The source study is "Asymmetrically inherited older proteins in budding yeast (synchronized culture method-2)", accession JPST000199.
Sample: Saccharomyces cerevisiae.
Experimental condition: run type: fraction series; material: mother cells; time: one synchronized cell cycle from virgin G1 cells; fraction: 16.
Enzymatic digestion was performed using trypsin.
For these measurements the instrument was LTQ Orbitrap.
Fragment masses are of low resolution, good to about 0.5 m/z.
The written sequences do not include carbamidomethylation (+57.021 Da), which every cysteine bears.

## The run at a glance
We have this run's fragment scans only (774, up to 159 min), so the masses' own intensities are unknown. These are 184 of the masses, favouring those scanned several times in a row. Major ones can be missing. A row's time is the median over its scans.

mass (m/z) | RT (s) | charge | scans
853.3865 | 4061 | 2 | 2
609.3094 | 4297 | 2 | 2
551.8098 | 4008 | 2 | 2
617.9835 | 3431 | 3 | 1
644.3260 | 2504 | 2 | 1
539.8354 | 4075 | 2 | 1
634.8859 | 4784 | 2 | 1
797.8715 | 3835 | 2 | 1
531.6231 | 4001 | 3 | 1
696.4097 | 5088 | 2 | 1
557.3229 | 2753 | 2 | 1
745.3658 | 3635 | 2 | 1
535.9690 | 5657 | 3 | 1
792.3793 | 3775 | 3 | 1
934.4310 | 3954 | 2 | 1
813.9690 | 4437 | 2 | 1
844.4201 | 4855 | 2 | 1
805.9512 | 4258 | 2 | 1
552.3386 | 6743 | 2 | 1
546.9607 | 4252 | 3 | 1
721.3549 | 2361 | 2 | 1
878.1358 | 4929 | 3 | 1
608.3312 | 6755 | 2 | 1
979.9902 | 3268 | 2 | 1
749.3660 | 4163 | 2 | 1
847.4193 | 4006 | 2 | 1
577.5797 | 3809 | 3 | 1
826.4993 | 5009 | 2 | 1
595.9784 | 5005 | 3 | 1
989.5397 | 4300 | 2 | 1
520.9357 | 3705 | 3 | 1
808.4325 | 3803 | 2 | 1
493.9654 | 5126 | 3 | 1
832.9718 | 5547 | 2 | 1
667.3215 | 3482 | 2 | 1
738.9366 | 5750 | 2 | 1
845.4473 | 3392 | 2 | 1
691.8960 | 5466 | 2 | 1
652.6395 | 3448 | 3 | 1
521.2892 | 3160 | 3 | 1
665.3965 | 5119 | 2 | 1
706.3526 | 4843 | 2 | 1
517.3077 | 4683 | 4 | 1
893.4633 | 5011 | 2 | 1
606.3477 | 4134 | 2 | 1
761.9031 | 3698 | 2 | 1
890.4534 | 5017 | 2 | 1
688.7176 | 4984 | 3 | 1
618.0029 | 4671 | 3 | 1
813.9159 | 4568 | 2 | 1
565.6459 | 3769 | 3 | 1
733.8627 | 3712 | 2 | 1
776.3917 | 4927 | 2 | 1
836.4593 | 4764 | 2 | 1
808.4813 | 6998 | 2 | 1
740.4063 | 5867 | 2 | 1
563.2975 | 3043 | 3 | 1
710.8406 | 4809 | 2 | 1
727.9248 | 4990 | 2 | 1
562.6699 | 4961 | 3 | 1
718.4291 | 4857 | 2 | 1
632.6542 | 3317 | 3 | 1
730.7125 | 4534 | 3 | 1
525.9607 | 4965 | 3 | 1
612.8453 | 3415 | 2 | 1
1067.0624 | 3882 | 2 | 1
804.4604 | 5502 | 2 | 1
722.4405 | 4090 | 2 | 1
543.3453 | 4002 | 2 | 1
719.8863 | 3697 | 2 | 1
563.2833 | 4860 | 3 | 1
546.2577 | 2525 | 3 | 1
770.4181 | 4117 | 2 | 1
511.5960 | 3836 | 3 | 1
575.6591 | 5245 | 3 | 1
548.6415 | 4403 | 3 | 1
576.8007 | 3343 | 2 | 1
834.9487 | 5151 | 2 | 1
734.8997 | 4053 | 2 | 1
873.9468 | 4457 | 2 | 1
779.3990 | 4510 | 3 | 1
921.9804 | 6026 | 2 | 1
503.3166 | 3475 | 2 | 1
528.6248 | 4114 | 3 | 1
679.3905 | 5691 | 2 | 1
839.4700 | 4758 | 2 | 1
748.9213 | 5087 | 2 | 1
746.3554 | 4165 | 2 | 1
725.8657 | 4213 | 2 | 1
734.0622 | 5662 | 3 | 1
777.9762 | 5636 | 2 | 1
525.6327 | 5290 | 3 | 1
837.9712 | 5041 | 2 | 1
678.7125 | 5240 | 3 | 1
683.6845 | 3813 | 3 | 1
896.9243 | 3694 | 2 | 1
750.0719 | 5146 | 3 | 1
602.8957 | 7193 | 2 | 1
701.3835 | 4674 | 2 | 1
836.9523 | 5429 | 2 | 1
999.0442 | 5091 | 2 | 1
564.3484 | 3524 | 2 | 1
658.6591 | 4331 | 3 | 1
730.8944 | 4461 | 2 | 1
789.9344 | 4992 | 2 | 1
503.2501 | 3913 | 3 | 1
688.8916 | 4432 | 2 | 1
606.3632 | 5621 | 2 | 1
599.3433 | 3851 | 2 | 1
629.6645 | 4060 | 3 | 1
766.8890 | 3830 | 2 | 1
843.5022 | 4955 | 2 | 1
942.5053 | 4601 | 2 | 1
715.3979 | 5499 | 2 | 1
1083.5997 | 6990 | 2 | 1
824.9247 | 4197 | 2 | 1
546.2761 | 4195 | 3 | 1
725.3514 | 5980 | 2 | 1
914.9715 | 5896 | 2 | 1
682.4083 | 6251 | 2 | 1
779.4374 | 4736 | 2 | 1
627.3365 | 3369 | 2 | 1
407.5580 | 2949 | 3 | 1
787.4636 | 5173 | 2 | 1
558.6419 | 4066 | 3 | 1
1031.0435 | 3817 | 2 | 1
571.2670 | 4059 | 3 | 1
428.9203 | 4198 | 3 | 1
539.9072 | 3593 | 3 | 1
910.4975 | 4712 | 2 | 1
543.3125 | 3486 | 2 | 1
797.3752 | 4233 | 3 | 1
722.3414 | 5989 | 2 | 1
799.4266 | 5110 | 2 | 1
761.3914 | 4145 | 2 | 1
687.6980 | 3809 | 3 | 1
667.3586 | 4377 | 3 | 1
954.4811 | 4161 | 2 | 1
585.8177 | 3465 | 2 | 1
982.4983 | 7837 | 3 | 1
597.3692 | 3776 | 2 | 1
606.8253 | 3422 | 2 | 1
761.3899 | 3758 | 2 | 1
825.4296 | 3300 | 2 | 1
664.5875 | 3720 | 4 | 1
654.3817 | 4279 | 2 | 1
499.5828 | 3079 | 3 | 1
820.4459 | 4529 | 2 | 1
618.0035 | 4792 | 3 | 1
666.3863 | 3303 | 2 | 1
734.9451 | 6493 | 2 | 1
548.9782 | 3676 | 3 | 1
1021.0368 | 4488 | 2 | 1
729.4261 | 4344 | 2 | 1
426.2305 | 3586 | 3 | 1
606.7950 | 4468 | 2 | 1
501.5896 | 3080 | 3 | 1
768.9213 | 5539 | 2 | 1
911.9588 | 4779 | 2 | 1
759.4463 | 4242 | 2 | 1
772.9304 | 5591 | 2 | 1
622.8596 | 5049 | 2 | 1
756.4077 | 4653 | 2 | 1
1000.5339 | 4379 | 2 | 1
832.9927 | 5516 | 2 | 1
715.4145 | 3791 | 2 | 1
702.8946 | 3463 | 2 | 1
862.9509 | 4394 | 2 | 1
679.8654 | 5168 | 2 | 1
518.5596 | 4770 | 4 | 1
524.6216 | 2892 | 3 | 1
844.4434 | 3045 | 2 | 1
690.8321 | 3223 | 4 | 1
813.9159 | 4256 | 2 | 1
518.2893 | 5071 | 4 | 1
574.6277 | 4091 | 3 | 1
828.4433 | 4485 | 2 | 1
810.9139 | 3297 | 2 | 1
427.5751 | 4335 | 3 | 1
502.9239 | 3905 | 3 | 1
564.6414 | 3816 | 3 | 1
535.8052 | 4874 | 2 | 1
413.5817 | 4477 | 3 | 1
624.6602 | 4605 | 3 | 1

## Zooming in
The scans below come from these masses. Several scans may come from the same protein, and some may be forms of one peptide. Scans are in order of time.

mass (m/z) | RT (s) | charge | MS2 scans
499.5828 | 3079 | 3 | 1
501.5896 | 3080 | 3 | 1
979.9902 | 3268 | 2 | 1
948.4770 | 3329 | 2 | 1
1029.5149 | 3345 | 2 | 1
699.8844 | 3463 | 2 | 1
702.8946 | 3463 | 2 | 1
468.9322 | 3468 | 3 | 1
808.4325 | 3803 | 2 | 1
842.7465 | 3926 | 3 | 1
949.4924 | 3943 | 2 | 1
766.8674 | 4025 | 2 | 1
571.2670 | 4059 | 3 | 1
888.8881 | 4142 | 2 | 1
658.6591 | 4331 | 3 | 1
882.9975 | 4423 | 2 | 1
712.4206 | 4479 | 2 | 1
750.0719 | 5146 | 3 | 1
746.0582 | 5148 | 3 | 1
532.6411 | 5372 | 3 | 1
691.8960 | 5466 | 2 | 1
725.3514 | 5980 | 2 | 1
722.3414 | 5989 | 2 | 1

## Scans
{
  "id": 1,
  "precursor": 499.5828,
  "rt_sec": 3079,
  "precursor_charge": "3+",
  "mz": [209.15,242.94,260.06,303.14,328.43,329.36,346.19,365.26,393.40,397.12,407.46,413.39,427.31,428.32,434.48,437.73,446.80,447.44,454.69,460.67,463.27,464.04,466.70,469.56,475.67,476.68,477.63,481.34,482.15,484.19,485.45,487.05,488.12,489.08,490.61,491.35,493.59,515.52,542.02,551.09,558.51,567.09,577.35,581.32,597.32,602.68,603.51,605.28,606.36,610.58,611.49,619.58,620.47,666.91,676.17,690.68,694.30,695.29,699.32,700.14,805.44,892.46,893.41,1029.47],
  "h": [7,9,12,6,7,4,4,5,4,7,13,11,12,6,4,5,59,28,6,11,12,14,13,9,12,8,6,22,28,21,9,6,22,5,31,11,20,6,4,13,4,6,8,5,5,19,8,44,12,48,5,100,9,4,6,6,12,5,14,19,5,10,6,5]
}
Likeliest peptide: VCHAHPTLSEAFK
Posterior probability: 0.99
From: Dihydrolipoyl dehydrogenase, mitochondrial (LPD1, P09624)
Identified fragments:
260.06  b_2
303.14  b_5++
365.26  y_3
397.12  b_3
413.39  y_11+++
446.80  y_8++
466.70  y_12+++
515.52  y_9++
551.09  y_10++
581.32  y_5
602.68  b_11++
605.28  b_5
606.36  b_5 isotope
610.58  y_11-H2O++
619.58  y_11++
694.30  y_6
695.29  y_6 isotope
699.32  y_12++
892.46  y_8
893.41  y_8 isotope
1029.47  y_9

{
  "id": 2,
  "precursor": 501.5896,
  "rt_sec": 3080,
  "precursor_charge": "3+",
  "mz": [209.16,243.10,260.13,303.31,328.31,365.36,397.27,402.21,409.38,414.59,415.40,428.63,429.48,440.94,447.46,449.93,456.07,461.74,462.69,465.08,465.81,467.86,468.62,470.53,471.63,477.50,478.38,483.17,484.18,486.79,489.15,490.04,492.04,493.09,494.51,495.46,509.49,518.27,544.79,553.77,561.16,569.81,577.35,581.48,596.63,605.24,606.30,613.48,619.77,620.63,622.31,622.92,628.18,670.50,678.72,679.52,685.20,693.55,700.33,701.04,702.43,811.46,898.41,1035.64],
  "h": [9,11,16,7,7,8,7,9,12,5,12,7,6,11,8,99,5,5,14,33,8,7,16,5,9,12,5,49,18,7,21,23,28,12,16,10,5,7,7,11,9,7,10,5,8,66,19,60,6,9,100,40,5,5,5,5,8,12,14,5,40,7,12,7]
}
Relative to scan 1, the neutral mass is about 6.02 Da heavier. Recurring here: scan 1's b_2, b_3, b_5 and b_5++. Moved by the same mass, divided by the ion's charge: that scan's y_6 to 700.33, y_8 to 898.41, y_8++ to 449.93, y_9 to 1035.64, y_9++ to 518.27.
Likeliest peptide: VCHAHPTLSEAFK[+6.0201]
Posterior probability: 0.98
From: Dihydrolipoyl dehydrogenase, mitochondrial (LPD1, P09624)
Identified fragments:
260.13  b_2
303.31  b_5++
397.27  b_3
402.21  b_7++ or b_11+++
415.40  y_11+++
440.94  y_8-H2O++
449.93  y_8++
518.27  y_9++
553.77  y_10++
577.35  a_5
605.24  b_5
606.30  b_5 isotope
613.48  y_11-H2O++
622.31  y_11++
693.55  y_12-H2O++
700.33  y_6
702.43  y_12++ or b_6
898.41  y_8
1035.64  y_9

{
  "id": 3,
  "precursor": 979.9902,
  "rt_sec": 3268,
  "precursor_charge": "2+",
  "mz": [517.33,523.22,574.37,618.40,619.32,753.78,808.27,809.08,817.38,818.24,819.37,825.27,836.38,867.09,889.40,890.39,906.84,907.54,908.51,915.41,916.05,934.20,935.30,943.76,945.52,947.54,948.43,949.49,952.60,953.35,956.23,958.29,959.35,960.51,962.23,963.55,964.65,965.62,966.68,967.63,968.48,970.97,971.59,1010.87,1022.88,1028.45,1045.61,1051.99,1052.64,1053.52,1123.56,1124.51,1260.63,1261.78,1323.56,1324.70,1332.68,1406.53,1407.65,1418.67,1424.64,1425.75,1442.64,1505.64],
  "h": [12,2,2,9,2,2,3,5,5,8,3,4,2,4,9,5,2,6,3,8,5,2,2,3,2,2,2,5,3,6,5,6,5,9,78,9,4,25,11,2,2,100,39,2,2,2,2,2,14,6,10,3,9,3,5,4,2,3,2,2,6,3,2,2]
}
Likeliest peptide: EPVQSSAHASPMLTPSGTR[+6.0201]
Posterior probability: 0.98
From: UBX domain-containing protein 7 (UBX7, P38349)
Identified fragments:
867.09  y_17++
889.40  b_9-H2O
907.54  b_9
908.51  b_9 isotope
915.41  y_18++
947.54  y_9-H2O
965.62  y_9
966.68  y_9 isotope
970.97  p-H2O++
1052.64  y_10
1053.52  y_10 isotope
1123.56  y_11
1124.51  y_11 isotope
1260.63  y_12
1261.78  y_12 isotope

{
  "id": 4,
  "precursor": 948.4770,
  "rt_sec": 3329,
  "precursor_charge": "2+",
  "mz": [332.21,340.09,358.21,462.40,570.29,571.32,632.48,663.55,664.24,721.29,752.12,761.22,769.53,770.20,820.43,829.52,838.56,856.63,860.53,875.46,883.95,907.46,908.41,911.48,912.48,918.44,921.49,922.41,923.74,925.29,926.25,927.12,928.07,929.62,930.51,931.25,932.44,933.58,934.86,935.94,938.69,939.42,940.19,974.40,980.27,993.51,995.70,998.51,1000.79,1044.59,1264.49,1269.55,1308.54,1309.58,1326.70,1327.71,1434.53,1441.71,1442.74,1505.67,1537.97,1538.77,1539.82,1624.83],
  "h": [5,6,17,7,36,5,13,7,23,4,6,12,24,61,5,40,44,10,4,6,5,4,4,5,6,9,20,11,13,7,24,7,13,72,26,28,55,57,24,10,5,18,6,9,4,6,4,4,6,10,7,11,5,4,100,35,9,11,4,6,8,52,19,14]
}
Likeliest peptide: YGHPDGPQSTSHGIALPR[+6.0201]
Posterior probability: 0.99
From: Protein translocation protein SEC63 (SEC63, P14906)
Identified fragments:
340.09  b_3-H2O
358.21  b_3
462.40  y_4
570.29  b_5
571.32  b_5 isotope
632.48  y_6
664.24  y_13++
769.53  y_7
770.20  y_15++
829.52  y_16-H2O++
838.56  y_16++ or y_8-H2O
856.63  y_8
911.48  a_9
921.49  b_9-H2O
939.42  b_9
1044.59  y_10
1264.49  b_12
1326.70  y_13
1327.71  y_13 isotope
1441.71  y_14
1442.74  y_14 isotope
1505.67  b_15
1538.77  y_15
1539.82  y_15 isotope

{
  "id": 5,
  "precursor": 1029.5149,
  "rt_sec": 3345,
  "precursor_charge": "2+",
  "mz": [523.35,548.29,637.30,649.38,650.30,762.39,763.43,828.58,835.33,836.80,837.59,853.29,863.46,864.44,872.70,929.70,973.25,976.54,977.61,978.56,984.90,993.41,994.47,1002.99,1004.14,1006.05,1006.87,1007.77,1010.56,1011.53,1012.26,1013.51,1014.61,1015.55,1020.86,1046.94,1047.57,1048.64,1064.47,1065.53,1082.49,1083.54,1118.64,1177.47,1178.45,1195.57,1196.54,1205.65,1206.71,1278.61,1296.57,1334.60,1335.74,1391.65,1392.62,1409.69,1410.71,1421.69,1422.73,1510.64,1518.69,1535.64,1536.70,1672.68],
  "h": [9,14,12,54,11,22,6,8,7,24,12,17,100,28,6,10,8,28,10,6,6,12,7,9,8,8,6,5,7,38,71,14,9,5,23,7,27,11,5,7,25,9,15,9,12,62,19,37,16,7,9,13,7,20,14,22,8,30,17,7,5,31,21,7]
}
Likeliest peptide: ISNAHNSESAAITITSTNAR
Posterior probability: 0.99
From: Protein BFR2 (BFR2, Q06631)
Identified fragments:
523.35  b_5
548.29  y_5
637.30  b_6
649.38  y_6
650.30  y_6 isotope
762.39  y_7
763.43  y_7 isotope
835.33  b_8-H2O
853.29  b_8
863.46  y_8
864.44  y_8 isotope
872.70  y_17++
929.70  y_18++
973.25  y_19++
976.54  y_9
977.61  y_9 isotope
993.41  b_10-H2O
1011.53  b_10
1047.57  y_10
1048.64  y_10 isotope
1064.47  b_11-H2O
1065.53  b_11-NH3
1082.49  b_11
1083.54  b_11 isotope
1118.64  y_11
1177.47  b_12-H2O
1178.45  b_12-NH3
1195.57  b_12
1196.54  b_12 isotope
1205.65  y_12
1206.71  y_12 isotope
1278.61  b_13-H2O
1296.57  b_13
1334.60  y_13
1335.74  y_13 isotope
1391.65  b_14-H2O
1392.62  b_14-H2O isotope
1409.69  b_14
1410.71  b_14 isotope
1421.69  y_14
1422.73  y_14 isotope
1510.64  b_15
1518.69  y_15-NH3
1535.64  y_15
1536.70  y_15 isotope
1672.68  y_16

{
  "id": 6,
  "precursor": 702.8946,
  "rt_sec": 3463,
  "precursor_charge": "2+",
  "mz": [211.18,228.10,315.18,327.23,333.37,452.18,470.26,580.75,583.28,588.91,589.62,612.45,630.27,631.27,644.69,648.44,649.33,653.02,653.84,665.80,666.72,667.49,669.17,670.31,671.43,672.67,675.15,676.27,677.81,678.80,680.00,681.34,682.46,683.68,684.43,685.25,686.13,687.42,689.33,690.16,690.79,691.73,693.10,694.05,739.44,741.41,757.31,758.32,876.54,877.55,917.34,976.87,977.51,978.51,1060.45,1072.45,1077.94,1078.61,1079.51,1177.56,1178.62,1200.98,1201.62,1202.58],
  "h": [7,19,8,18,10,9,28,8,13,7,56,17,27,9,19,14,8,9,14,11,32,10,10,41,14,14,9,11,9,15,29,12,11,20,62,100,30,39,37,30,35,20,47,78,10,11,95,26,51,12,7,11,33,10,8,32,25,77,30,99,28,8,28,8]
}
Likeliest peptide: VQVTTLSSIHEGK[+6.0201]
Posterior probability: 0.99
From: Altered inheritance of mitochondria protein 9, mitochondrial (AIM9, P40053)
Identified fragments:
211.18  b_2-NH3
228.10  b_2
327.23  b_3
589.62  y_11++
676.27  y_6
694.05  p-H2O++
876.54  y_8
877.55  y_8 isotope
977.51  y_9
978.51  y_9 isotope
1060.45  y_10-H2O
1078.61  y_10
1079.51  y_10 isotope
1177.56  y_11

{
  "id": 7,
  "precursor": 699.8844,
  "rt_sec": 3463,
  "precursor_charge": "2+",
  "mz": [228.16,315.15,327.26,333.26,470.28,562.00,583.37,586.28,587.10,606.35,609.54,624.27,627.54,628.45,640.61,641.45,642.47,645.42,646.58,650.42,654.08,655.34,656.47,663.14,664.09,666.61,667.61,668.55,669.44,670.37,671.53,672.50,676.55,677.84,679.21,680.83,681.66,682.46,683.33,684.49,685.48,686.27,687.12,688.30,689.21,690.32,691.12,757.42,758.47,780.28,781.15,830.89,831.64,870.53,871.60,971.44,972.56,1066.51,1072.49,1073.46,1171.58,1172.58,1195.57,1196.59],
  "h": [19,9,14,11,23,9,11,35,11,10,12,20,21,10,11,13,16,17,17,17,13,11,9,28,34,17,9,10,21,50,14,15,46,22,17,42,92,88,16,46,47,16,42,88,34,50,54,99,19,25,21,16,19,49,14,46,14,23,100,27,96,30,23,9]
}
Compared with scan 6, this peptide measures about 6.02 Da lighter. Recurring here: scan 6's b_2 and b_3. Moved by the same mass: scan 6's y_6 to 670.37, y_8 to 870.53, y_9 to 971.44, y_10 to 1072.49, y_11 to 1171.58.
Likeliest peptide: VQVTTLSSIHEGK
Posterior probability: 0.99
From: Altered inheritance of mitochondria protein 9, mitochondrial (AIM9, P40053)
Identified fragments:
228.16  b_2
315.15  y_3-H2O
327.26  b_3
333.26  y_3
470.28  y_4
583.37  y_5
586.28  y_11++
624.27  b_6-H2O
642.47  b_6
650.42  y_12++
670.37  y_6
671.53  y_6 isotope
691.12  p-H2O++
757.42  y_7
758.47  y_7 isotope
870.53  y_8
871.60  y_8 isotope
971.44  y_9
972.56  y_9 isotope
1066.51  b_10
1072.49  y_10
1073.46  y_10 isotope
1171.58  y_11
1172.58  y_11 isotope
1195.57  b_11
1196.59  b_11 isotope

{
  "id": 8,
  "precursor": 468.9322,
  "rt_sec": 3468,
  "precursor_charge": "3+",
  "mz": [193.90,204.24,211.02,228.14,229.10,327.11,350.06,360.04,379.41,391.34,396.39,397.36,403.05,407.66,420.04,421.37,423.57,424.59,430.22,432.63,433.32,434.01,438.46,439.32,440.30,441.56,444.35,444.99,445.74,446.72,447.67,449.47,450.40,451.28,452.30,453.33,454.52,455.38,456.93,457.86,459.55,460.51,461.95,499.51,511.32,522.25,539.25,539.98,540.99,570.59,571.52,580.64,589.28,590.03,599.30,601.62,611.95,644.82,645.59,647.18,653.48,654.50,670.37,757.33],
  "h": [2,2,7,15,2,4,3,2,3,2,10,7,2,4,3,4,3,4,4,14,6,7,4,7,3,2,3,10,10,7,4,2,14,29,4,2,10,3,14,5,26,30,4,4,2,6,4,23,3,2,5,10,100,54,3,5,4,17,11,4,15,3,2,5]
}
Likeliest peptide: not identified

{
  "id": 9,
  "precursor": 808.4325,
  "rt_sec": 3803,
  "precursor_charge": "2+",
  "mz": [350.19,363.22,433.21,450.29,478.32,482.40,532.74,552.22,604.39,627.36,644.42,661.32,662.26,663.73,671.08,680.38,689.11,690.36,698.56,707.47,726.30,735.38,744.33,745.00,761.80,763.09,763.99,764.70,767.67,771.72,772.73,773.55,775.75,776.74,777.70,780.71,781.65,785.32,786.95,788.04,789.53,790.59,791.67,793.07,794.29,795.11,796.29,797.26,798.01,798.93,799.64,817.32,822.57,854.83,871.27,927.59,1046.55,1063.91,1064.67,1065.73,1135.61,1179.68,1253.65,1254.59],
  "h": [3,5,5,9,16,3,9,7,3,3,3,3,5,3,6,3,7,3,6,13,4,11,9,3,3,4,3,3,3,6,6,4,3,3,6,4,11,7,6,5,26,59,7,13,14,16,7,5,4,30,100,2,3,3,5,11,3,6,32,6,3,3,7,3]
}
Likeliest peptide: AMSFDHK[+6.0201]PTLLSEK[+6.0201]
Posterior probability: 0.99
From: Protein phosphatase 2C homolog 3 (PTC3, P34221)
Identified fragments:
482.40  y_4
532.74  y_9++
552.22  b_5
661.32  a_6
707.47  y_12++
799.64  p-H2O++
927.59  y_8
1046.55  y_9-H2O
1064.67  y_9
1065.73  y_9 isotope
1179.68  y_10

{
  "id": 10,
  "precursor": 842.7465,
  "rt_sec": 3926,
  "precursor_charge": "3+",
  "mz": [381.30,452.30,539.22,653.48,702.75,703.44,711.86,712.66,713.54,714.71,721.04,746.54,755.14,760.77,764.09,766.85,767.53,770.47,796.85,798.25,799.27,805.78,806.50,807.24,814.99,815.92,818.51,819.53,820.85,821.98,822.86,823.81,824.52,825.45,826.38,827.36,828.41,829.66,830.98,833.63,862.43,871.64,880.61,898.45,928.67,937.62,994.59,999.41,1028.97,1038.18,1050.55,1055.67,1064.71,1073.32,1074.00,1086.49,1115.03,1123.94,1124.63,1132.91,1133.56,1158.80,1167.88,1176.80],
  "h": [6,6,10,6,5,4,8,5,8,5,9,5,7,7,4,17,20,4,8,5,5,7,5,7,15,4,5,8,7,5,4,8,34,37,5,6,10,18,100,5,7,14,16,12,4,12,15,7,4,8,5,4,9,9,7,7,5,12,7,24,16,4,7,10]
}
Likeliest peptide: IPHSVSDTSAAATTTSTMNNSALSR[+6.0201]
Posterior probability: 0.90
From: ATF/CREB activator 2 (CST6, P40535)
Identified fragments:
381.30  y_3
452.30  y_4
539.22  y_5
653.48  y_6
721.04  b_15++
766.85  y_15++ or y_23-H2O+++
767.53  y_7
814.99  b_17++
871.64  b_18-H2O++
880.61  b_18++
898.45  y_8
937.62  b_19++
994.59  b_20++
999.41  y_9
1064.71  b_22-H2O++
1073.32  b_22++
1086.49  y_10

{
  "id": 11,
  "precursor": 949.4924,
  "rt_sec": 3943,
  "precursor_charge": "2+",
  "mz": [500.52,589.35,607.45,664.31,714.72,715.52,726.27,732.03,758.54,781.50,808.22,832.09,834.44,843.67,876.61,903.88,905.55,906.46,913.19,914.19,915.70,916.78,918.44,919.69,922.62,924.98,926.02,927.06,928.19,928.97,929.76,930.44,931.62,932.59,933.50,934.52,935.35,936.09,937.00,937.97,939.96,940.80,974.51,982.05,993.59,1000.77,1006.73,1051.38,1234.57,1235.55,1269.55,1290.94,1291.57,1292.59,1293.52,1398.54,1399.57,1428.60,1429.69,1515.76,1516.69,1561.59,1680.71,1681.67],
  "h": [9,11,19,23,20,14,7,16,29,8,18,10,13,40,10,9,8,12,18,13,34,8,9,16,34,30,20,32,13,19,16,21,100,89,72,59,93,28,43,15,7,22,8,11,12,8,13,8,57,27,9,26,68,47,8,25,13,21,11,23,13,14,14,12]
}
Likeliest peptide: VIAVSHGPSGSNYEYLAK[+6.0201]
Posterior probability: 0.99
From: Glutathione-specific gamma-glutamylcyclotransferase (GCG1, P32656)
Identified fragments:
589.35  b_6-H2O
607.45  b_6
664.31  b_7
714.72  y_13++
758.54  y_14++
781.50  b_15++
843.67  y_16++
905.55  b_10
906.46  y_7
974.51  b_11-H2O
993.59  y_8
1234.57  y_11
1235.55  y_11 isotope
1269.55  b_13
1291.57  y_12
1292.59  y_12 isotope
1398.54  b_14
1399.57  b_14 isotope
1428.60  y_13
1429.69  y_13 isotope
1515.76  y_14
1516.69  y_14 isotope
1561.59  b_15

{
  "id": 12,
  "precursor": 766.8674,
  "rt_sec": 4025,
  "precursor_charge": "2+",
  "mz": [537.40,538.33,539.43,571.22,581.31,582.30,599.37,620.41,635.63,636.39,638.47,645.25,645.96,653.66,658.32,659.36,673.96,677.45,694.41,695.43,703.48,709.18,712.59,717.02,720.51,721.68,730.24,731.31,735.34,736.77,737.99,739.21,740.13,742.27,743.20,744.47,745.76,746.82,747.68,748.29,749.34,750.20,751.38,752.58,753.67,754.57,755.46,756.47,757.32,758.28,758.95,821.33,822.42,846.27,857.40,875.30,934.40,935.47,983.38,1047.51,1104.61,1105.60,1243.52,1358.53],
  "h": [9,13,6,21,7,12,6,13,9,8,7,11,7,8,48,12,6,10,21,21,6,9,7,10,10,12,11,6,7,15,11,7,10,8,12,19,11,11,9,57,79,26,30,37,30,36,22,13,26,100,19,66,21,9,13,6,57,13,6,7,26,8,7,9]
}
Likeliest peptide: WGGQGLLYSGSHDR
Posterior probability: 0.99
From: Ribosome assembly protein 4 (RSA4, P25382)
Identified fragments:
571.22  y_5
581.31  b_6-H2O
582.30  b_6-NH3
599.37  b_6
645.25  y_12++
658.32  y_6
659.36  y_6 isotope
673.96  y_13++
694.41  b_7-H2O
758.28  p-H2O++
821.33  y_7
822.42  y_7 isotope
857.40  b_8-H2O
875.30  b_8
934.40  y_8
935.47  y_8 isotope
1047.51  y_9
1104.61  y_10
1105.60  y_10 isotope
1243.52  b_12
1358.53  b_13

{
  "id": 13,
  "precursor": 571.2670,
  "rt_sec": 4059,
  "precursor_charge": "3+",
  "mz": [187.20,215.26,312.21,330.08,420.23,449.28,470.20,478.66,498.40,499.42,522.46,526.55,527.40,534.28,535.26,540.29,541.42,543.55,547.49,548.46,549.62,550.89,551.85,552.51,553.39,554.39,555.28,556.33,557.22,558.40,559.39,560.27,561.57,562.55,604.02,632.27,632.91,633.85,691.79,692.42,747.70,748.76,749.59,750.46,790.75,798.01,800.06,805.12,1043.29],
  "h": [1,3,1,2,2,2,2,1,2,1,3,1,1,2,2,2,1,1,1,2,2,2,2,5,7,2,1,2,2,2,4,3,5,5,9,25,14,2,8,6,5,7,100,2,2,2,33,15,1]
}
Likeliest peptide: ITDLGYSCYYSHAR[+6.0201]
Posterior probability: 0.50
Also possible: other (0.50)
From: ATP-dependent RNA helicase DHH1 (DHH1, P39517), if the peptide is right
Identified fragments:
215.26  b_2
330.08  b_3
691.79  y_11++
749.59  y_12++
800.06  y_13++

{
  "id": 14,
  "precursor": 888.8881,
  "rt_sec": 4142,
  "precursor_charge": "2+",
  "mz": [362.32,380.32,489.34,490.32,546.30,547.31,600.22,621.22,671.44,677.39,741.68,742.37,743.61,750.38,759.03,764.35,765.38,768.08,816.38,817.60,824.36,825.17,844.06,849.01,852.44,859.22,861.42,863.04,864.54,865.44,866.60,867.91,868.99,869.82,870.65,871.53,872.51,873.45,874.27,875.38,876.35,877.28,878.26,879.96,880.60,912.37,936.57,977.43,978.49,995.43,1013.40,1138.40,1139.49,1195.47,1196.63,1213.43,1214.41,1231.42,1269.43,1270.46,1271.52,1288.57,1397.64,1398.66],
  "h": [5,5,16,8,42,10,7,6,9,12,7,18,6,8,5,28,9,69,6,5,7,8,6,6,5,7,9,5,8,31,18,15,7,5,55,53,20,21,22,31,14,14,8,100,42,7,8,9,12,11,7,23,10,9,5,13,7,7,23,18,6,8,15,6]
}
Likeliest peptide: ELHQMCLTSMGPCGR
Posterior probability: 0.99
From: T-complex protein 1 subunit theta (CCT8, P47079)
Identified fragments:
362.32  b_3-H2O
380.32  b_3
489.34  y_4
546.30  y_5
547.31  y_5 isotope
621.22  b_5-H2O
677.39  y_6
764.35  y_7
765.38  y_7 isotope
768.08  y_13++
824.36  y_14++
865.44  y_8
866.60  y_8 isotope
879.96  p-H2O++
912.37  b_7
978.49  y_9
995.43  b_8-H2O
1013.40  b_8
1138.40  y_10
1139.49  y_10 isotope
1269.43  y_11
1270.46  y_11 isotope
1288.57  b_11
1397.64  y_12
1398.66  y_12 isotope

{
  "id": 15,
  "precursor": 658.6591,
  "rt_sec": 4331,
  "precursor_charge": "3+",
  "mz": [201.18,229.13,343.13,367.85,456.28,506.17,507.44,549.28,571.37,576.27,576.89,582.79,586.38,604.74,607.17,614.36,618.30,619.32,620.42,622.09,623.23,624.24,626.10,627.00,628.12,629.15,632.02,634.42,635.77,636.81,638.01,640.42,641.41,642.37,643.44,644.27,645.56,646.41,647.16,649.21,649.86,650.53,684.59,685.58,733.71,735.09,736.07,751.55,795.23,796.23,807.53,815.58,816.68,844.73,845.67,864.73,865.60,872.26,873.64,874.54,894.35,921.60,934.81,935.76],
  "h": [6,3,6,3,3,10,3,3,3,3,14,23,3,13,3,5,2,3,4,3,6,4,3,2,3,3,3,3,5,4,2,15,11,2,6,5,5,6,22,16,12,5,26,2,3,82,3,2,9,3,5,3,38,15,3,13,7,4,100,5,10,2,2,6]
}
Likeliest peptide: DINYTCPLSGIPTHHSR[+6.0201]
Posterior probability: 0.85
Also possible: other (0.15)
From: Protein MSS51, mitochondrial (MSS51, P32335)
Identified fragments:
201.18  a_2
229.13  b_2
343.13  b_3
506.17  b_4
582.79  y_15+++
604.74  y_11++
607.17  b_5
643.44  y_5
684.59  y_12++
735.09  y_13++
816.68  y_14++
873.64  y_15++

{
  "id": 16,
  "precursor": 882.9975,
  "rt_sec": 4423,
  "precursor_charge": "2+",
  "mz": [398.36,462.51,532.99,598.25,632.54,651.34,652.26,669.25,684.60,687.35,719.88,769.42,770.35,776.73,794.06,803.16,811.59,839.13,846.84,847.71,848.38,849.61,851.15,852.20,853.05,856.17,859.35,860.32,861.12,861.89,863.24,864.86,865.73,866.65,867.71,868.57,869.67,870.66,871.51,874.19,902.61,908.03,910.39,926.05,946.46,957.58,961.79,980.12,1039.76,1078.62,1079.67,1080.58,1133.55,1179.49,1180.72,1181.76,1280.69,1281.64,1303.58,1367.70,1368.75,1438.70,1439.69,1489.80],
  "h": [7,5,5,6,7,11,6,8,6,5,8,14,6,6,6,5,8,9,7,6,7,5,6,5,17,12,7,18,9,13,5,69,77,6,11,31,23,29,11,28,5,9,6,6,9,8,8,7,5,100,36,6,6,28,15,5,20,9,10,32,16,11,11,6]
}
Likeliest peptide: AAALASTTPLVHVASVEK
Posterior probability: 0.99
From: Cytochrome c peroxidase, mitochondrial (CCP1, P00431)
Identified fragments:
669.25  b_8-H2O
687.35  b_8
719.88  y_14++
769.42  y_7
770.35  y_7 isotope
868.57  y_8
874.19  p-H2O++
1078.62  y_10
1079.67  y_10 isotope
1133.55  b_12
1280.69  y_12
1281.64  y_12 isotope
1303.58  b_14
1367.70  y_13
1368.75  y_13 isotope
1438.70  y_14
1439.69  y_14 isotope
1489.80  b_16

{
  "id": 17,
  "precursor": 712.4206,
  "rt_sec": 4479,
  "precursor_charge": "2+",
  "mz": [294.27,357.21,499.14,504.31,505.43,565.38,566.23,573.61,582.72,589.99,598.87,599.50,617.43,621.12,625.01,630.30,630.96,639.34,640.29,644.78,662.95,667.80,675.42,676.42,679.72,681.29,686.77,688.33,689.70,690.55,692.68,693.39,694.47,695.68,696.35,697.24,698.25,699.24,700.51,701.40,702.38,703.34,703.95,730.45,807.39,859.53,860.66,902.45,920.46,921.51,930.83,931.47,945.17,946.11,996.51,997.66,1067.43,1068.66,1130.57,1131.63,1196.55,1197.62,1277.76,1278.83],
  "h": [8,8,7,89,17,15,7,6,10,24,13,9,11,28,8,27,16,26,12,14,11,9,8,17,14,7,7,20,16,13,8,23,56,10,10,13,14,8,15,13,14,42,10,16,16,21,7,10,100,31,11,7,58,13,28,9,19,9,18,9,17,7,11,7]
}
Likeliest peptide: VKEAHELIPLFK
Posterior probability: 0.99
From: Acetyl-CoA hydrolase (ACH1, P32316)
Identified fragments:
294.27  y_2
357.21  b_3
504.31  y_4
505.43  y_4 isotope
565.38  b_5
566.23  b_5 isotope
598.87  y_10++
617.43  y_5
662.95  y_11++
694.47  b_6
703.34  p-H2O++
730.45  y_6
807.39  b_7
859.53  y_7
860.66  y_7 isotope
902.45  b_8-H2O
920.46  b_8
921.51  b_8 isotope
996.51  y_8
997.66  y_8 isotope
1067.43  y_9
1130.57  b_10
1131.63  b_10 isotope
1196.55  y_10
1197.62  y_10 isotope
1277.76  b_11
1278.83  b_11 isotope

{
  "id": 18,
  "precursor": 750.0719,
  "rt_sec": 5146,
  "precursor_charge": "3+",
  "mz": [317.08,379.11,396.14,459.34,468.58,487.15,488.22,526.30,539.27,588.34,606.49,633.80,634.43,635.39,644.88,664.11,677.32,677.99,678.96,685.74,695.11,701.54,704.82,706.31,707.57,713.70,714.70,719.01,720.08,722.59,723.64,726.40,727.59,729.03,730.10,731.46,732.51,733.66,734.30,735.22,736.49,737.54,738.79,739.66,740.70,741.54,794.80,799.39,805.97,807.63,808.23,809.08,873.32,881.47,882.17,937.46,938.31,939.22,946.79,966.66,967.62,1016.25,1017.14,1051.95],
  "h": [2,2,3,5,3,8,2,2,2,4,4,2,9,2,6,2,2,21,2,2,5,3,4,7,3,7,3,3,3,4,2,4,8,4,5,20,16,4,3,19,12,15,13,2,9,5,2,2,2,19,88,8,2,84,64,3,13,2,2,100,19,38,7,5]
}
Likeliest peptide: GCVGIFPEGGSHDR[+6.0201]PSLLPIK[+6.0201]
Posterior probability: 0.99
From: Glycerol-3-phosphate O-acyltransferase 2 (GPT2, P36148)
Identified fragments:
634.43  b_6
635.39  b_6 isotope
677.99  y_19+++
695.11  y_13++
731.46  b_7
738.79  b_14++
808.23  y_15++
881.47  y_16++
938.31  y_17++
966.66  y_18++
1016.25  y_19++

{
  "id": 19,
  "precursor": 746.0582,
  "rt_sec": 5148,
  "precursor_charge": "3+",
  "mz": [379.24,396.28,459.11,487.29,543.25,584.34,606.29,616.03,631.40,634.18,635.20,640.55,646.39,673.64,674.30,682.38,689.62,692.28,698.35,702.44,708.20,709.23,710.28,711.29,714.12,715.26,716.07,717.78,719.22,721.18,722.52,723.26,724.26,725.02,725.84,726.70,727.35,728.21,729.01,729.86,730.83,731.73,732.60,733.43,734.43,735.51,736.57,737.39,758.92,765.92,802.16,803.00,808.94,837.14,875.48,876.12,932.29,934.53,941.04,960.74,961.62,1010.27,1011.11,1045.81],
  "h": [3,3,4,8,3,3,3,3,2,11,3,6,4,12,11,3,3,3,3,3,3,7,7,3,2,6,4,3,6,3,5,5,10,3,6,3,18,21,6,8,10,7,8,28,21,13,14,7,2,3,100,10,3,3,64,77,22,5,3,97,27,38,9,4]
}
Against scan 18, the neutral mass is about 12.04 Da lighter. The peaks in common include that scan's b_6. Moved by the same mass, divided by the ion's charge: that scan's y_15++ to 802.16, y_16++ to 875.48, y_17++ to 932.29, y_18++ to 960.74, y_19++ to 1010.27.
Likeliest peptide: GCVGIFPEGGSHDRPSLLPIK
Posterior probability: 0.90
From: Glycerol-3-phosphate O-acyltransferase 2 (GPT2, P36148)
Identified fragments:
487.29  b_5
634.18  b_6
635.20  b_6 isotope
727.35  y_20+++
802.16  y_15++
875.48  y_16++
932.29  y_17++
960.74  y_18++
1010.27  y_19++

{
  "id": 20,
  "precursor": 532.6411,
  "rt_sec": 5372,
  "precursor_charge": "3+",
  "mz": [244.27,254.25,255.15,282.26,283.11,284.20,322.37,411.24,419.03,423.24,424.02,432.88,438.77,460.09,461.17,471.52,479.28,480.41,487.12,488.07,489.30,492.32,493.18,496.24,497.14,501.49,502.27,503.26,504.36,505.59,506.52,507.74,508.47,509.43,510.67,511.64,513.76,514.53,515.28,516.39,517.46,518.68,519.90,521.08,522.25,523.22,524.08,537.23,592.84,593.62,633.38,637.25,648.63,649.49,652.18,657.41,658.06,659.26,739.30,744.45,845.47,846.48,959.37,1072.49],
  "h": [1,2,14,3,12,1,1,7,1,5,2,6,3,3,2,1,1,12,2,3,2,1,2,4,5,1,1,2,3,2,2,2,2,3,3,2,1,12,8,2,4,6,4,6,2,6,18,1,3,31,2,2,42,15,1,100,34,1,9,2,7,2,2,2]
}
Likeliest peptide: no confident match

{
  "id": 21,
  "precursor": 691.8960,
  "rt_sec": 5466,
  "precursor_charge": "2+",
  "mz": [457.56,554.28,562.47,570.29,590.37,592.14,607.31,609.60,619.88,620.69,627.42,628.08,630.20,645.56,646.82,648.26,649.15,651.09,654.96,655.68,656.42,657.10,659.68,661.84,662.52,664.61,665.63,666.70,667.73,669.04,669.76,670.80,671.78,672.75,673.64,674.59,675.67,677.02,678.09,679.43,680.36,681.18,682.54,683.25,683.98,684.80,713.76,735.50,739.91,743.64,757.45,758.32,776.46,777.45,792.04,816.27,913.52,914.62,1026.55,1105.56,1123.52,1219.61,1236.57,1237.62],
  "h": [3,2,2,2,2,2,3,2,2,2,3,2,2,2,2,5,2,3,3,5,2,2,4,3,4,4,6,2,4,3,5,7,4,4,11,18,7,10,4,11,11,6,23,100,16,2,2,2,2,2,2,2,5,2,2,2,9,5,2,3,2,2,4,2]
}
Likeliest peptide: ENLLHQFQILK
Posterior probability: 0.99
From: Urea amidolyase (DUR1,2, P32528)
Identified fragments:
590.37  b_5-NH3
607.31  b_5
648.26  y_5
649.15  y_5 isotope
683.25  p-H2O++
776.46  y_6
777.45  y_6 isotope
913.52  y_7
914.62  y_7 isotope
1026.55  y_8
1105.56  b_9-H2O
1123.52  b_9
1219.61  b_10-NH3

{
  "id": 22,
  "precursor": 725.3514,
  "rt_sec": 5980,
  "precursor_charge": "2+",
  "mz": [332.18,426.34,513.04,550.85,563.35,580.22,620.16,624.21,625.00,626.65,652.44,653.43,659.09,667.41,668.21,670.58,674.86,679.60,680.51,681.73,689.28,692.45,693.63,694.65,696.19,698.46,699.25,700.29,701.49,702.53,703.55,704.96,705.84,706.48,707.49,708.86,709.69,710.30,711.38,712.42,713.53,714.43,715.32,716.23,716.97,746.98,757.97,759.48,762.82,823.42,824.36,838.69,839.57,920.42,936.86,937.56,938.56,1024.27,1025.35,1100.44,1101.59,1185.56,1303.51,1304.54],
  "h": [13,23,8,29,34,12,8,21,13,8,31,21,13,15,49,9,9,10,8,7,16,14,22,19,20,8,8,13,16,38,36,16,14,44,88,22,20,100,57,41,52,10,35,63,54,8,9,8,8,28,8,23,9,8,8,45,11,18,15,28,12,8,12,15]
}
Likeliest peptide: DSFYNIFHCLK[+6.0201]
Posterior probability: 0.99
From: Diphthine--ammonia ligase (DPH6, Q12429)
Identified fragments:
332.18  b_3-H2O
426.34  y_3
550.85  y_8++
563.35  y_4
668.21  y_10++
710.30  y_5
711.38  y_5 isotope
716.23  p-H2O++
823.42  y_6
824.36  y_6 isotope
920.42  y_7-NH3
937.56  y_7
938.56  y_7 isotope
1024.27  b_8
1025.35  b_8 isotope
1100.44  y_8
1101.59  y_8 isotope

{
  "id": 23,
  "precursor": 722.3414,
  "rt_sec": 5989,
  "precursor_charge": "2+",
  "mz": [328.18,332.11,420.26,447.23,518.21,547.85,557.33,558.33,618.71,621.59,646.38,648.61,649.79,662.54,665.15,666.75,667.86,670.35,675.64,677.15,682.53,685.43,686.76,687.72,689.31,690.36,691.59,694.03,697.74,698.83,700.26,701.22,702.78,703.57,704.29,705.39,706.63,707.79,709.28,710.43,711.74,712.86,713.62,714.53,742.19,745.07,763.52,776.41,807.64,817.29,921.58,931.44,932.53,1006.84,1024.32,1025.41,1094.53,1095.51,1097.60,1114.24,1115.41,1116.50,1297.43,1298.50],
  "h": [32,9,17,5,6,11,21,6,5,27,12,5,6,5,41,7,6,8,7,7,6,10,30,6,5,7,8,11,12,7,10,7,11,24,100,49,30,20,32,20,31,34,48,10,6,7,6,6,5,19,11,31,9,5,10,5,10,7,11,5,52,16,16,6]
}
Compared with scan 22, the neutral mass is about 6.02 Da lighter. The peaks in common include scan 22's b_8. Moved by the same mass: that scan's y_3 to 420.26, y_4 to 557.33, y_5 to 704.29, y_6 to 817.29, y_7 to 931.44.
Likeliest peptide: DSFYNIFHCLK
Posterior probability: 0.99
From: Diphthine--ammonia ligase (DPH6, Q12429)
Identified fragments:
332.11  b_3-H2O
420.26  y_3
547.85  y_8++
557.33  y_4
558.33  y_4 isotope
621.59  y_9++
665.15  y_10++
704.29  y_5
705.39  y_5 isotope
713.62  p-H2O++
817.29  y_6
931.44  y_7
932.53  y_7 isotope
1024.32  b_8
1025.41  b_8 isotope
1094.53  y_8
1095.51  y_8 isotope
1297.43  b_10
1298.50  b_10 isotope

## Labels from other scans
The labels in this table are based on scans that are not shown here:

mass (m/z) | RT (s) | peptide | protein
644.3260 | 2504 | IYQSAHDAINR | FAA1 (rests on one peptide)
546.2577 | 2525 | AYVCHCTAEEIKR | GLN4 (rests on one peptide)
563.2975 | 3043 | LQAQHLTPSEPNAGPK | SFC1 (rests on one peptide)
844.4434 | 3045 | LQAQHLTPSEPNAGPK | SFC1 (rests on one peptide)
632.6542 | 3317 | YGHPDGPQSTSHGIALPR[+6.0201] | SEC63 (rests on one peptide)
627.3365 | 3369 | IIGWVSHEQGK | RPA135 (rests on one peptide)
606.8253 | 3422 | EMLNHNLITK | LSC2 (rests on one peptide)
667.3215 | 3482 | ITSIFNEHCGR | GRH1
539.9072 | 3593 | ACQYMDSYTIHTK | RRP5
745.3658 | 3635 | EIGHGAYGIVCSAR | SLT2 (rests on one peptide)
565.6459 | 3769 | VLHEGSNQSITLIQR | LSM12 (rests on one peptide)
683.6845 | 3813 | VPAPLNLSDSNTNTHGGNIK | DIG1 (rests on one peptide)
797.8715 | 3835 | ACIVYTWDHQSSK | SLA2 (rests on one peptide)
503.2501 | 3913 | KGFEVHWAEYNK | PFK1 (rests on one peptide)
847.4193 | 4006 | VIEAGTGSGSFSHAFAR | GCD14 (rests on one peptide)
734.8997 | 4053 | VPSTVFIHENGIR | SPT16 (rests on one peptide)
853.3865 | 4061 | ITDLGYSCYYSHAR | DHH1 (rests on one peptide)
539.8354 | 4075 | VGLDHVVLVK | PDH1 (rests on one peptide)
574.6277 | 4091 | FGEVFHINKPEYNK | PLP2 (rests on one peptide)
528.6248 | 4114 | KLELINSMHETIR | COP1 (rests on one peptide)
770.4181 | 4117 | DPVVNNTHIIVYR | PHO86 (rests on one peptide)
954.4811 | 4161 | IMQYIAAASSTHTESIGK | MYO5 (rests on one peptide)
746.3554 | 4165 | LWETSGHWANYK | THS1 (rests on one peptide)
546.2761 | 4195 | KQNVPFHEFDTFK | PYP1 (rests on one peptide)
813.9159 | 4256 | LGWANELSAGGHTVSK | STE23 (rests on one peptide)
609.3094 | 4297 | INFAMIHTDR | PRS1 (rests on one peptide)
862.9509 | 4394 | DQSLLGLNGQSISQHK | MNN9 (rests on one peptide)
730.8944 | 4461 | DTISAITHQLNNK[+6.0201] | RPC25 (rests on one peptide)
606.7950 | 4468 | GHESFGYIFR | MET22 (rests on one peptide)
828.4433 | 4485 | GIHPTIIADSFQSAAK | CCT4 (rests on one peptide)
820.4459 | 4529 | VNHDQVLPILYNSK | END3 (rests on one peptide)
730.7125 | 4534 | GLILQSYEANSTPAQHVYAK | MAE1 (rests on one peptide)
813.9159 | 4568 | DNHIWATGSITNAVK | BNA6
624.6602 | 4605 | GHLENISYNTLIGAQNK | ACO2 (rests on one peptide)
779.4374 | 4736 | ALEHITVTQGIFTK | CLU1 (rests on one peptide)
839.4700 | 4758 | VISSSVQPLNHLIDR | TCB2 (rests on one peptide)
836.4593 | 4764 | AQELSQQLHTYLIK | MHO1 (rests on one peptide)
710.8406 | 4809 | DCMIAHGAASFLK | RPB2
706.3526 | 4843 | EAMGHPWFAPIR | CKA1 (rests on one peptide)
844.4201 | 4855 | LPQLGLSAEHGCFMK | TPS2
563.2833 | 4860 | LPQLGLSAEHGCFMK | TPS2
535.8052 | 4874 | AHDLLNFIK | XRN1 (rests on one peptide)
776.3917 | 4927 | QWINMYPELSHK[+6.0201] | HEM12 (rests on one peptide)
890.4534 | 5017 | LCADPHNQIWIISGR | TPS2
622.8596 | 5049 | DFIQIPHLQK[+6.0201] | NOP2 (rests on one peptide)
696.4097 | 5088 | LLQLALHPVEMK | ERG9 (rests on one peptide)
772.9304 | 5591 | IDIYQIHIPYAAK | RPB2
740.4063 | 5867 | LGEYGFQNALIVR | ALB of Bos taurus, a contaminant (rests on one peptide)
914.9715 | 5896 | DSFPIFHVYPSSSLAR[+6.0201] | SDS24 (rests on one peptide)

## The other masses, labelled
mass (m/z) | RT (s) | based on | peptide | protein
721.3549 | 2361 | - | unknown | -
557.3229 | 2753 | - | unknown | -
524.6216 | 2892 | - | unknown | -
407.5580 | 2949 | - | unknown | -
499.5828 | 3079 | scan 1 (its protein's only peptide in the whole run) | VCHAHPTLSEAFK | LPD1 (rests on one peptide)
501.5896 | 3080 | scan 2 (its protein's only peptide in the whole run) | VCHAHPTLSEAFK[+6.0201] | LPD1 (rests on one peptide)
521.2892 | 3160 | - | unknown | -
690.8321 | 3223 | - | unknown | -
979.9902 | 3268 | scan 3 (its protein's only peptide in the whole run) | EPVQSSAHASPMLTPSGTR[+6.0201] | UBX7 (rests on one peptide)
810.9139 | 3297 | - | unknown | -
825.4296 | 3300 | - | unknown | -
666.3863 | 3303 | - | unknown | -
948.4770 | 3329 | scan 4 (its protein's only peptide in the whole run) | YGHPDGPQSTSHGIALPR[+6.0201] | SEC63 (rests on one peptide)
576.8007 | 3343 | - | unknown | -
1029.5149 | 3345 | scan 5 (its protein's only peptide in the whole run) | ISNAHNSESAAITITSTNAR | BFR2 (rests on one peptide)
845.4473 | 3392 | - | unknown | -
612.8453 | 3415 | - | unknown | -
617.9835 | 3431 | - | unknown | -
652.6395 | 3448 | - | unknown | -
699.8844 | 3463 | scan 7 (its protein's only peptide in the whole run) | VQVTTLSSIHEGK | AIM9 (rests on one peptide)
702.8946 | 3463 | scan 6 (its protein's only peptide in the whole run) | VQVTTLSSIHEGK[+6.0201] | AIM9 (rests on one peptide)
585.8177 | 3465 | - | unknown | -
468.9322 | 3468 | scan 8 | unknown | -
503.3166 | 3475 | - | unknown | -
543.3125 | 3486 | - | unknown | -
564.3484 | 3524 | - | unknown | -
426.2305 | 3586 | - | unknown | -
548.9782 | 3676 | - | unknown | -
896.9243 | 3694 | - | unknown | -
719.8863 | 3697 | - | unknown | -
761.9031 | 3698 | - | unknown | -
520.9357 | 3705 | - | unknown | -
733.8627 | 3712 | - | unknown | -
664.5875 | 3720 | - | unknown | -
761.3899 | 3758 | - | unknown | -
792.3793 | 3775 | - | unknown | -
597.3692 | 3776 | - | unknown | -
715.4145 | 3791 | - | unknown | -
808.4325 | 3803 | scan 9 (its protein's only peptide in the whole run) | AMSFDHK[+6.0201]PTLLSEK[+6.0201] | PTC3 (rests on one peptide)
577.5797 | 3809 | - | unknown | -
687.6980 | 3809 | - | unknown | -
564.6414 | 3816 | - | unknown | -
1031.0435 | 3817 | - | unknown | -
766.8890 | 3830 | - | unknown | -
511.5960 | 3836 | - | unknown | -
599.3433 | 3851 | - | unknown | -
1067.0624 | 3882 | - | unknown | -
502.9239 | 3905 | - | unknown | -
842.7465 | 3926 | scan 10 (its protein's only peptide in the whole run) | IPHSVSDTSAAATTTSTMNNSALSR[+6.0201] | CST6 (rests on one peptide)
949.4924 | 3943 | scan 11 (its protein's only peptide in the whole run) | VIAVSHGPSGSNYEYLAK[+6.0201] | GCG1 (rests on one peptide)
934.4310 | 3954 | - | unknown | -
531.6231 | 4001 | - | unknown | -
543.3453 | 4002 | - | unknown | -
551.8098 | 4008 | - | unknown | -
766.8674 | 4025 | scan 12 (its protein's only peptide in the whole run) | WGGQGLLYSGSHDR | RSA4 (rests on one peptide)
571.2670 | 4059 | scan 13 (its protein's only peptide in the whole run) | ITDLGYSCYYSHAR[+6.0201] (uncertain) | DHH1, if the peptide is right (rests on one peptide)
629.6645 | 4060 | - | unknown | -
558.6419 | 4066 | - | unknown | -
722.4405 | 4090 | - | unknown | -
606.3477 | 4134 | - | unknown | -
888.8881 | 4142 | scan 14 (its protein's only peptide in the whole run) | ELHQMCLTSMGPCGR | CCT8 (rests on one peptide)
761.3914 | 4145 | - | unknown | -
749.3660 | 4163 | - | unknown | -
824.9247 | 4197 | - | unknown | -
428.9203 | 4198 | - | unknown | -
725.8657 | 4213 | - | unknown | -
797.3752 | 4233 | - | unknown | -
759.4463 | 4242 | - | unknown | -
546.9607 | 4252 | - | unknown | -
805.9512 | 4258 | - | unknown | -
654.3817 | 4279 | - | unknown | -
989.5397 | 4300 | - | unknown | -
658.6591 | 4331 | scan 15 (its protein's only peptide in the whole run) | DINYTCPLSGIPTHHSR[+6.0201] | MSS51 (rests on one peptide)
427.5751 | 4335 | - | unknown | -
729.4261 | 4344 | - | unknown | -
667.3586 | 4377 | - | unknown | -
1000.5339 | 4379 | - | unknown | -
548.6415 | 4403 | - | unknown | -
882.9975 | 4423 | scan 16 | AAALASTTPLVHVASVEK | CCP1
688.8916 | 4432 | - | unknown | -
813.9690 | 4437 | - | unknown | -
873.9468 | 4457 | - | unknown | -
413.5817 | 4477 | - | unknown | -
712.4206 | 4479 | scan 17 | VKEAHELIPLFK | ACH1
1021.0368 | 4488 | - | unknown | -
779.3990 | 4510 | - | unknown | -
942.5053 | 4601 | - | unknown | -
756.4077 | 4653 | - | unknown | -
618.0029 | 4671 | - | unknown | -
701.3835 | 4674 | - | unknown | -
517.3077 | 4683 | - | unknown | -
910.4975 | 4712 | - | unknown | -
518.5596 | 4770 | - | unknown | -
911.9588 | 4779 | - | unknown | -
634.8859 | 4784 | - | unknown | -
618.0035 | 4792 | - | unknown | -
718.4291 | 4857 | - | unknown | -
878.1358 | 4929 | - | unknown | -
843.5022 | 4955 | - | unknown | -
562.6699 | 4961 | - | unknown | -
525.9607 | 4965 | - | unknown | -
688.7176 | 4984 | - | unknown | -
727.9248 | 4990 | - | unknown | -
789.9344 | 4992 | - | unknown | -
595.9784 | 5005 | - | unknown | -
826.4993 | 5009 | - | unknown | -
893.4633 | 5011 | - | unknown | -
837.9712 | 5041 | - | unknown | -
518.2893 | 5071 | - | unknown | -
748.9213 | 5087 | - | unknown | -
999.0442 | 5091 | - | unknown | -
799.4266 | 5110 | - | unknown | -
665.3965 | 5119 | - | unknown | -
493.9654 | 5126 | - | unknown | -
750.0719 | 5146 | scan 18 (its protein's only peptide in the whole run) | GCVGIFPEGGSHDR[+6.0201]PSLLPIK[+6.0201] | GPT2 (rests on one peptide)
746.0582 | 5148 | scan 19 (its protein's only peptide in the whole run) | GCVGIFPEGGSHDRPSLLPIK | GPT2 (rests on one peptide)
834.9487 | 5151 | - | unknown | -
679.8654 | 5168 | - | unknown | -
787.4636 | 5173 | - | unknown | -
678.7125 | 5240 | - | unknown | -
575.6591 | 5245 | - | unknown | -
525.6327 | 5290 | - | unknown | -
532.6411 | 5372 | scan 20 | unknown | -
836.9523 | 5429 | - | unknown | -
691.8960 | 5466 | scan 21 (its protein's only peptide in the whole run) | ENLLHQFQILK | DUR1,2 (rests on one peptide)
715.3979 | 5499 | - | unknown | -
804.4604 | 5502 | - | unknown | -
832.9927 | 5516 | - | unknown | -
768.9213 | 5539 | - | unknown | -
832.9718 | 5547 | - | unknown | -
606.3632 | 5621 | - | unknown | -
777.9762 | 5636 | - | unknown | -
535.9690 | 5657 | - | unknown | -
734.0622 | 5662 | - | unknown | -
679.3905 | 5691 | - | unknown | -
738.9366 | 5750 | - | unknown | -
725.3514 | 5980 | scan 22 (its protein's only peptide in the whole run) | DSFYNIFHCLK[+6.0201] | DPH6 (rests on one peptide)
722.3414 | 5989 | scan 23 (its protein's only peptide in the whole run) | DSFYNIFHCLK | DPH6 (rests on one peptide)
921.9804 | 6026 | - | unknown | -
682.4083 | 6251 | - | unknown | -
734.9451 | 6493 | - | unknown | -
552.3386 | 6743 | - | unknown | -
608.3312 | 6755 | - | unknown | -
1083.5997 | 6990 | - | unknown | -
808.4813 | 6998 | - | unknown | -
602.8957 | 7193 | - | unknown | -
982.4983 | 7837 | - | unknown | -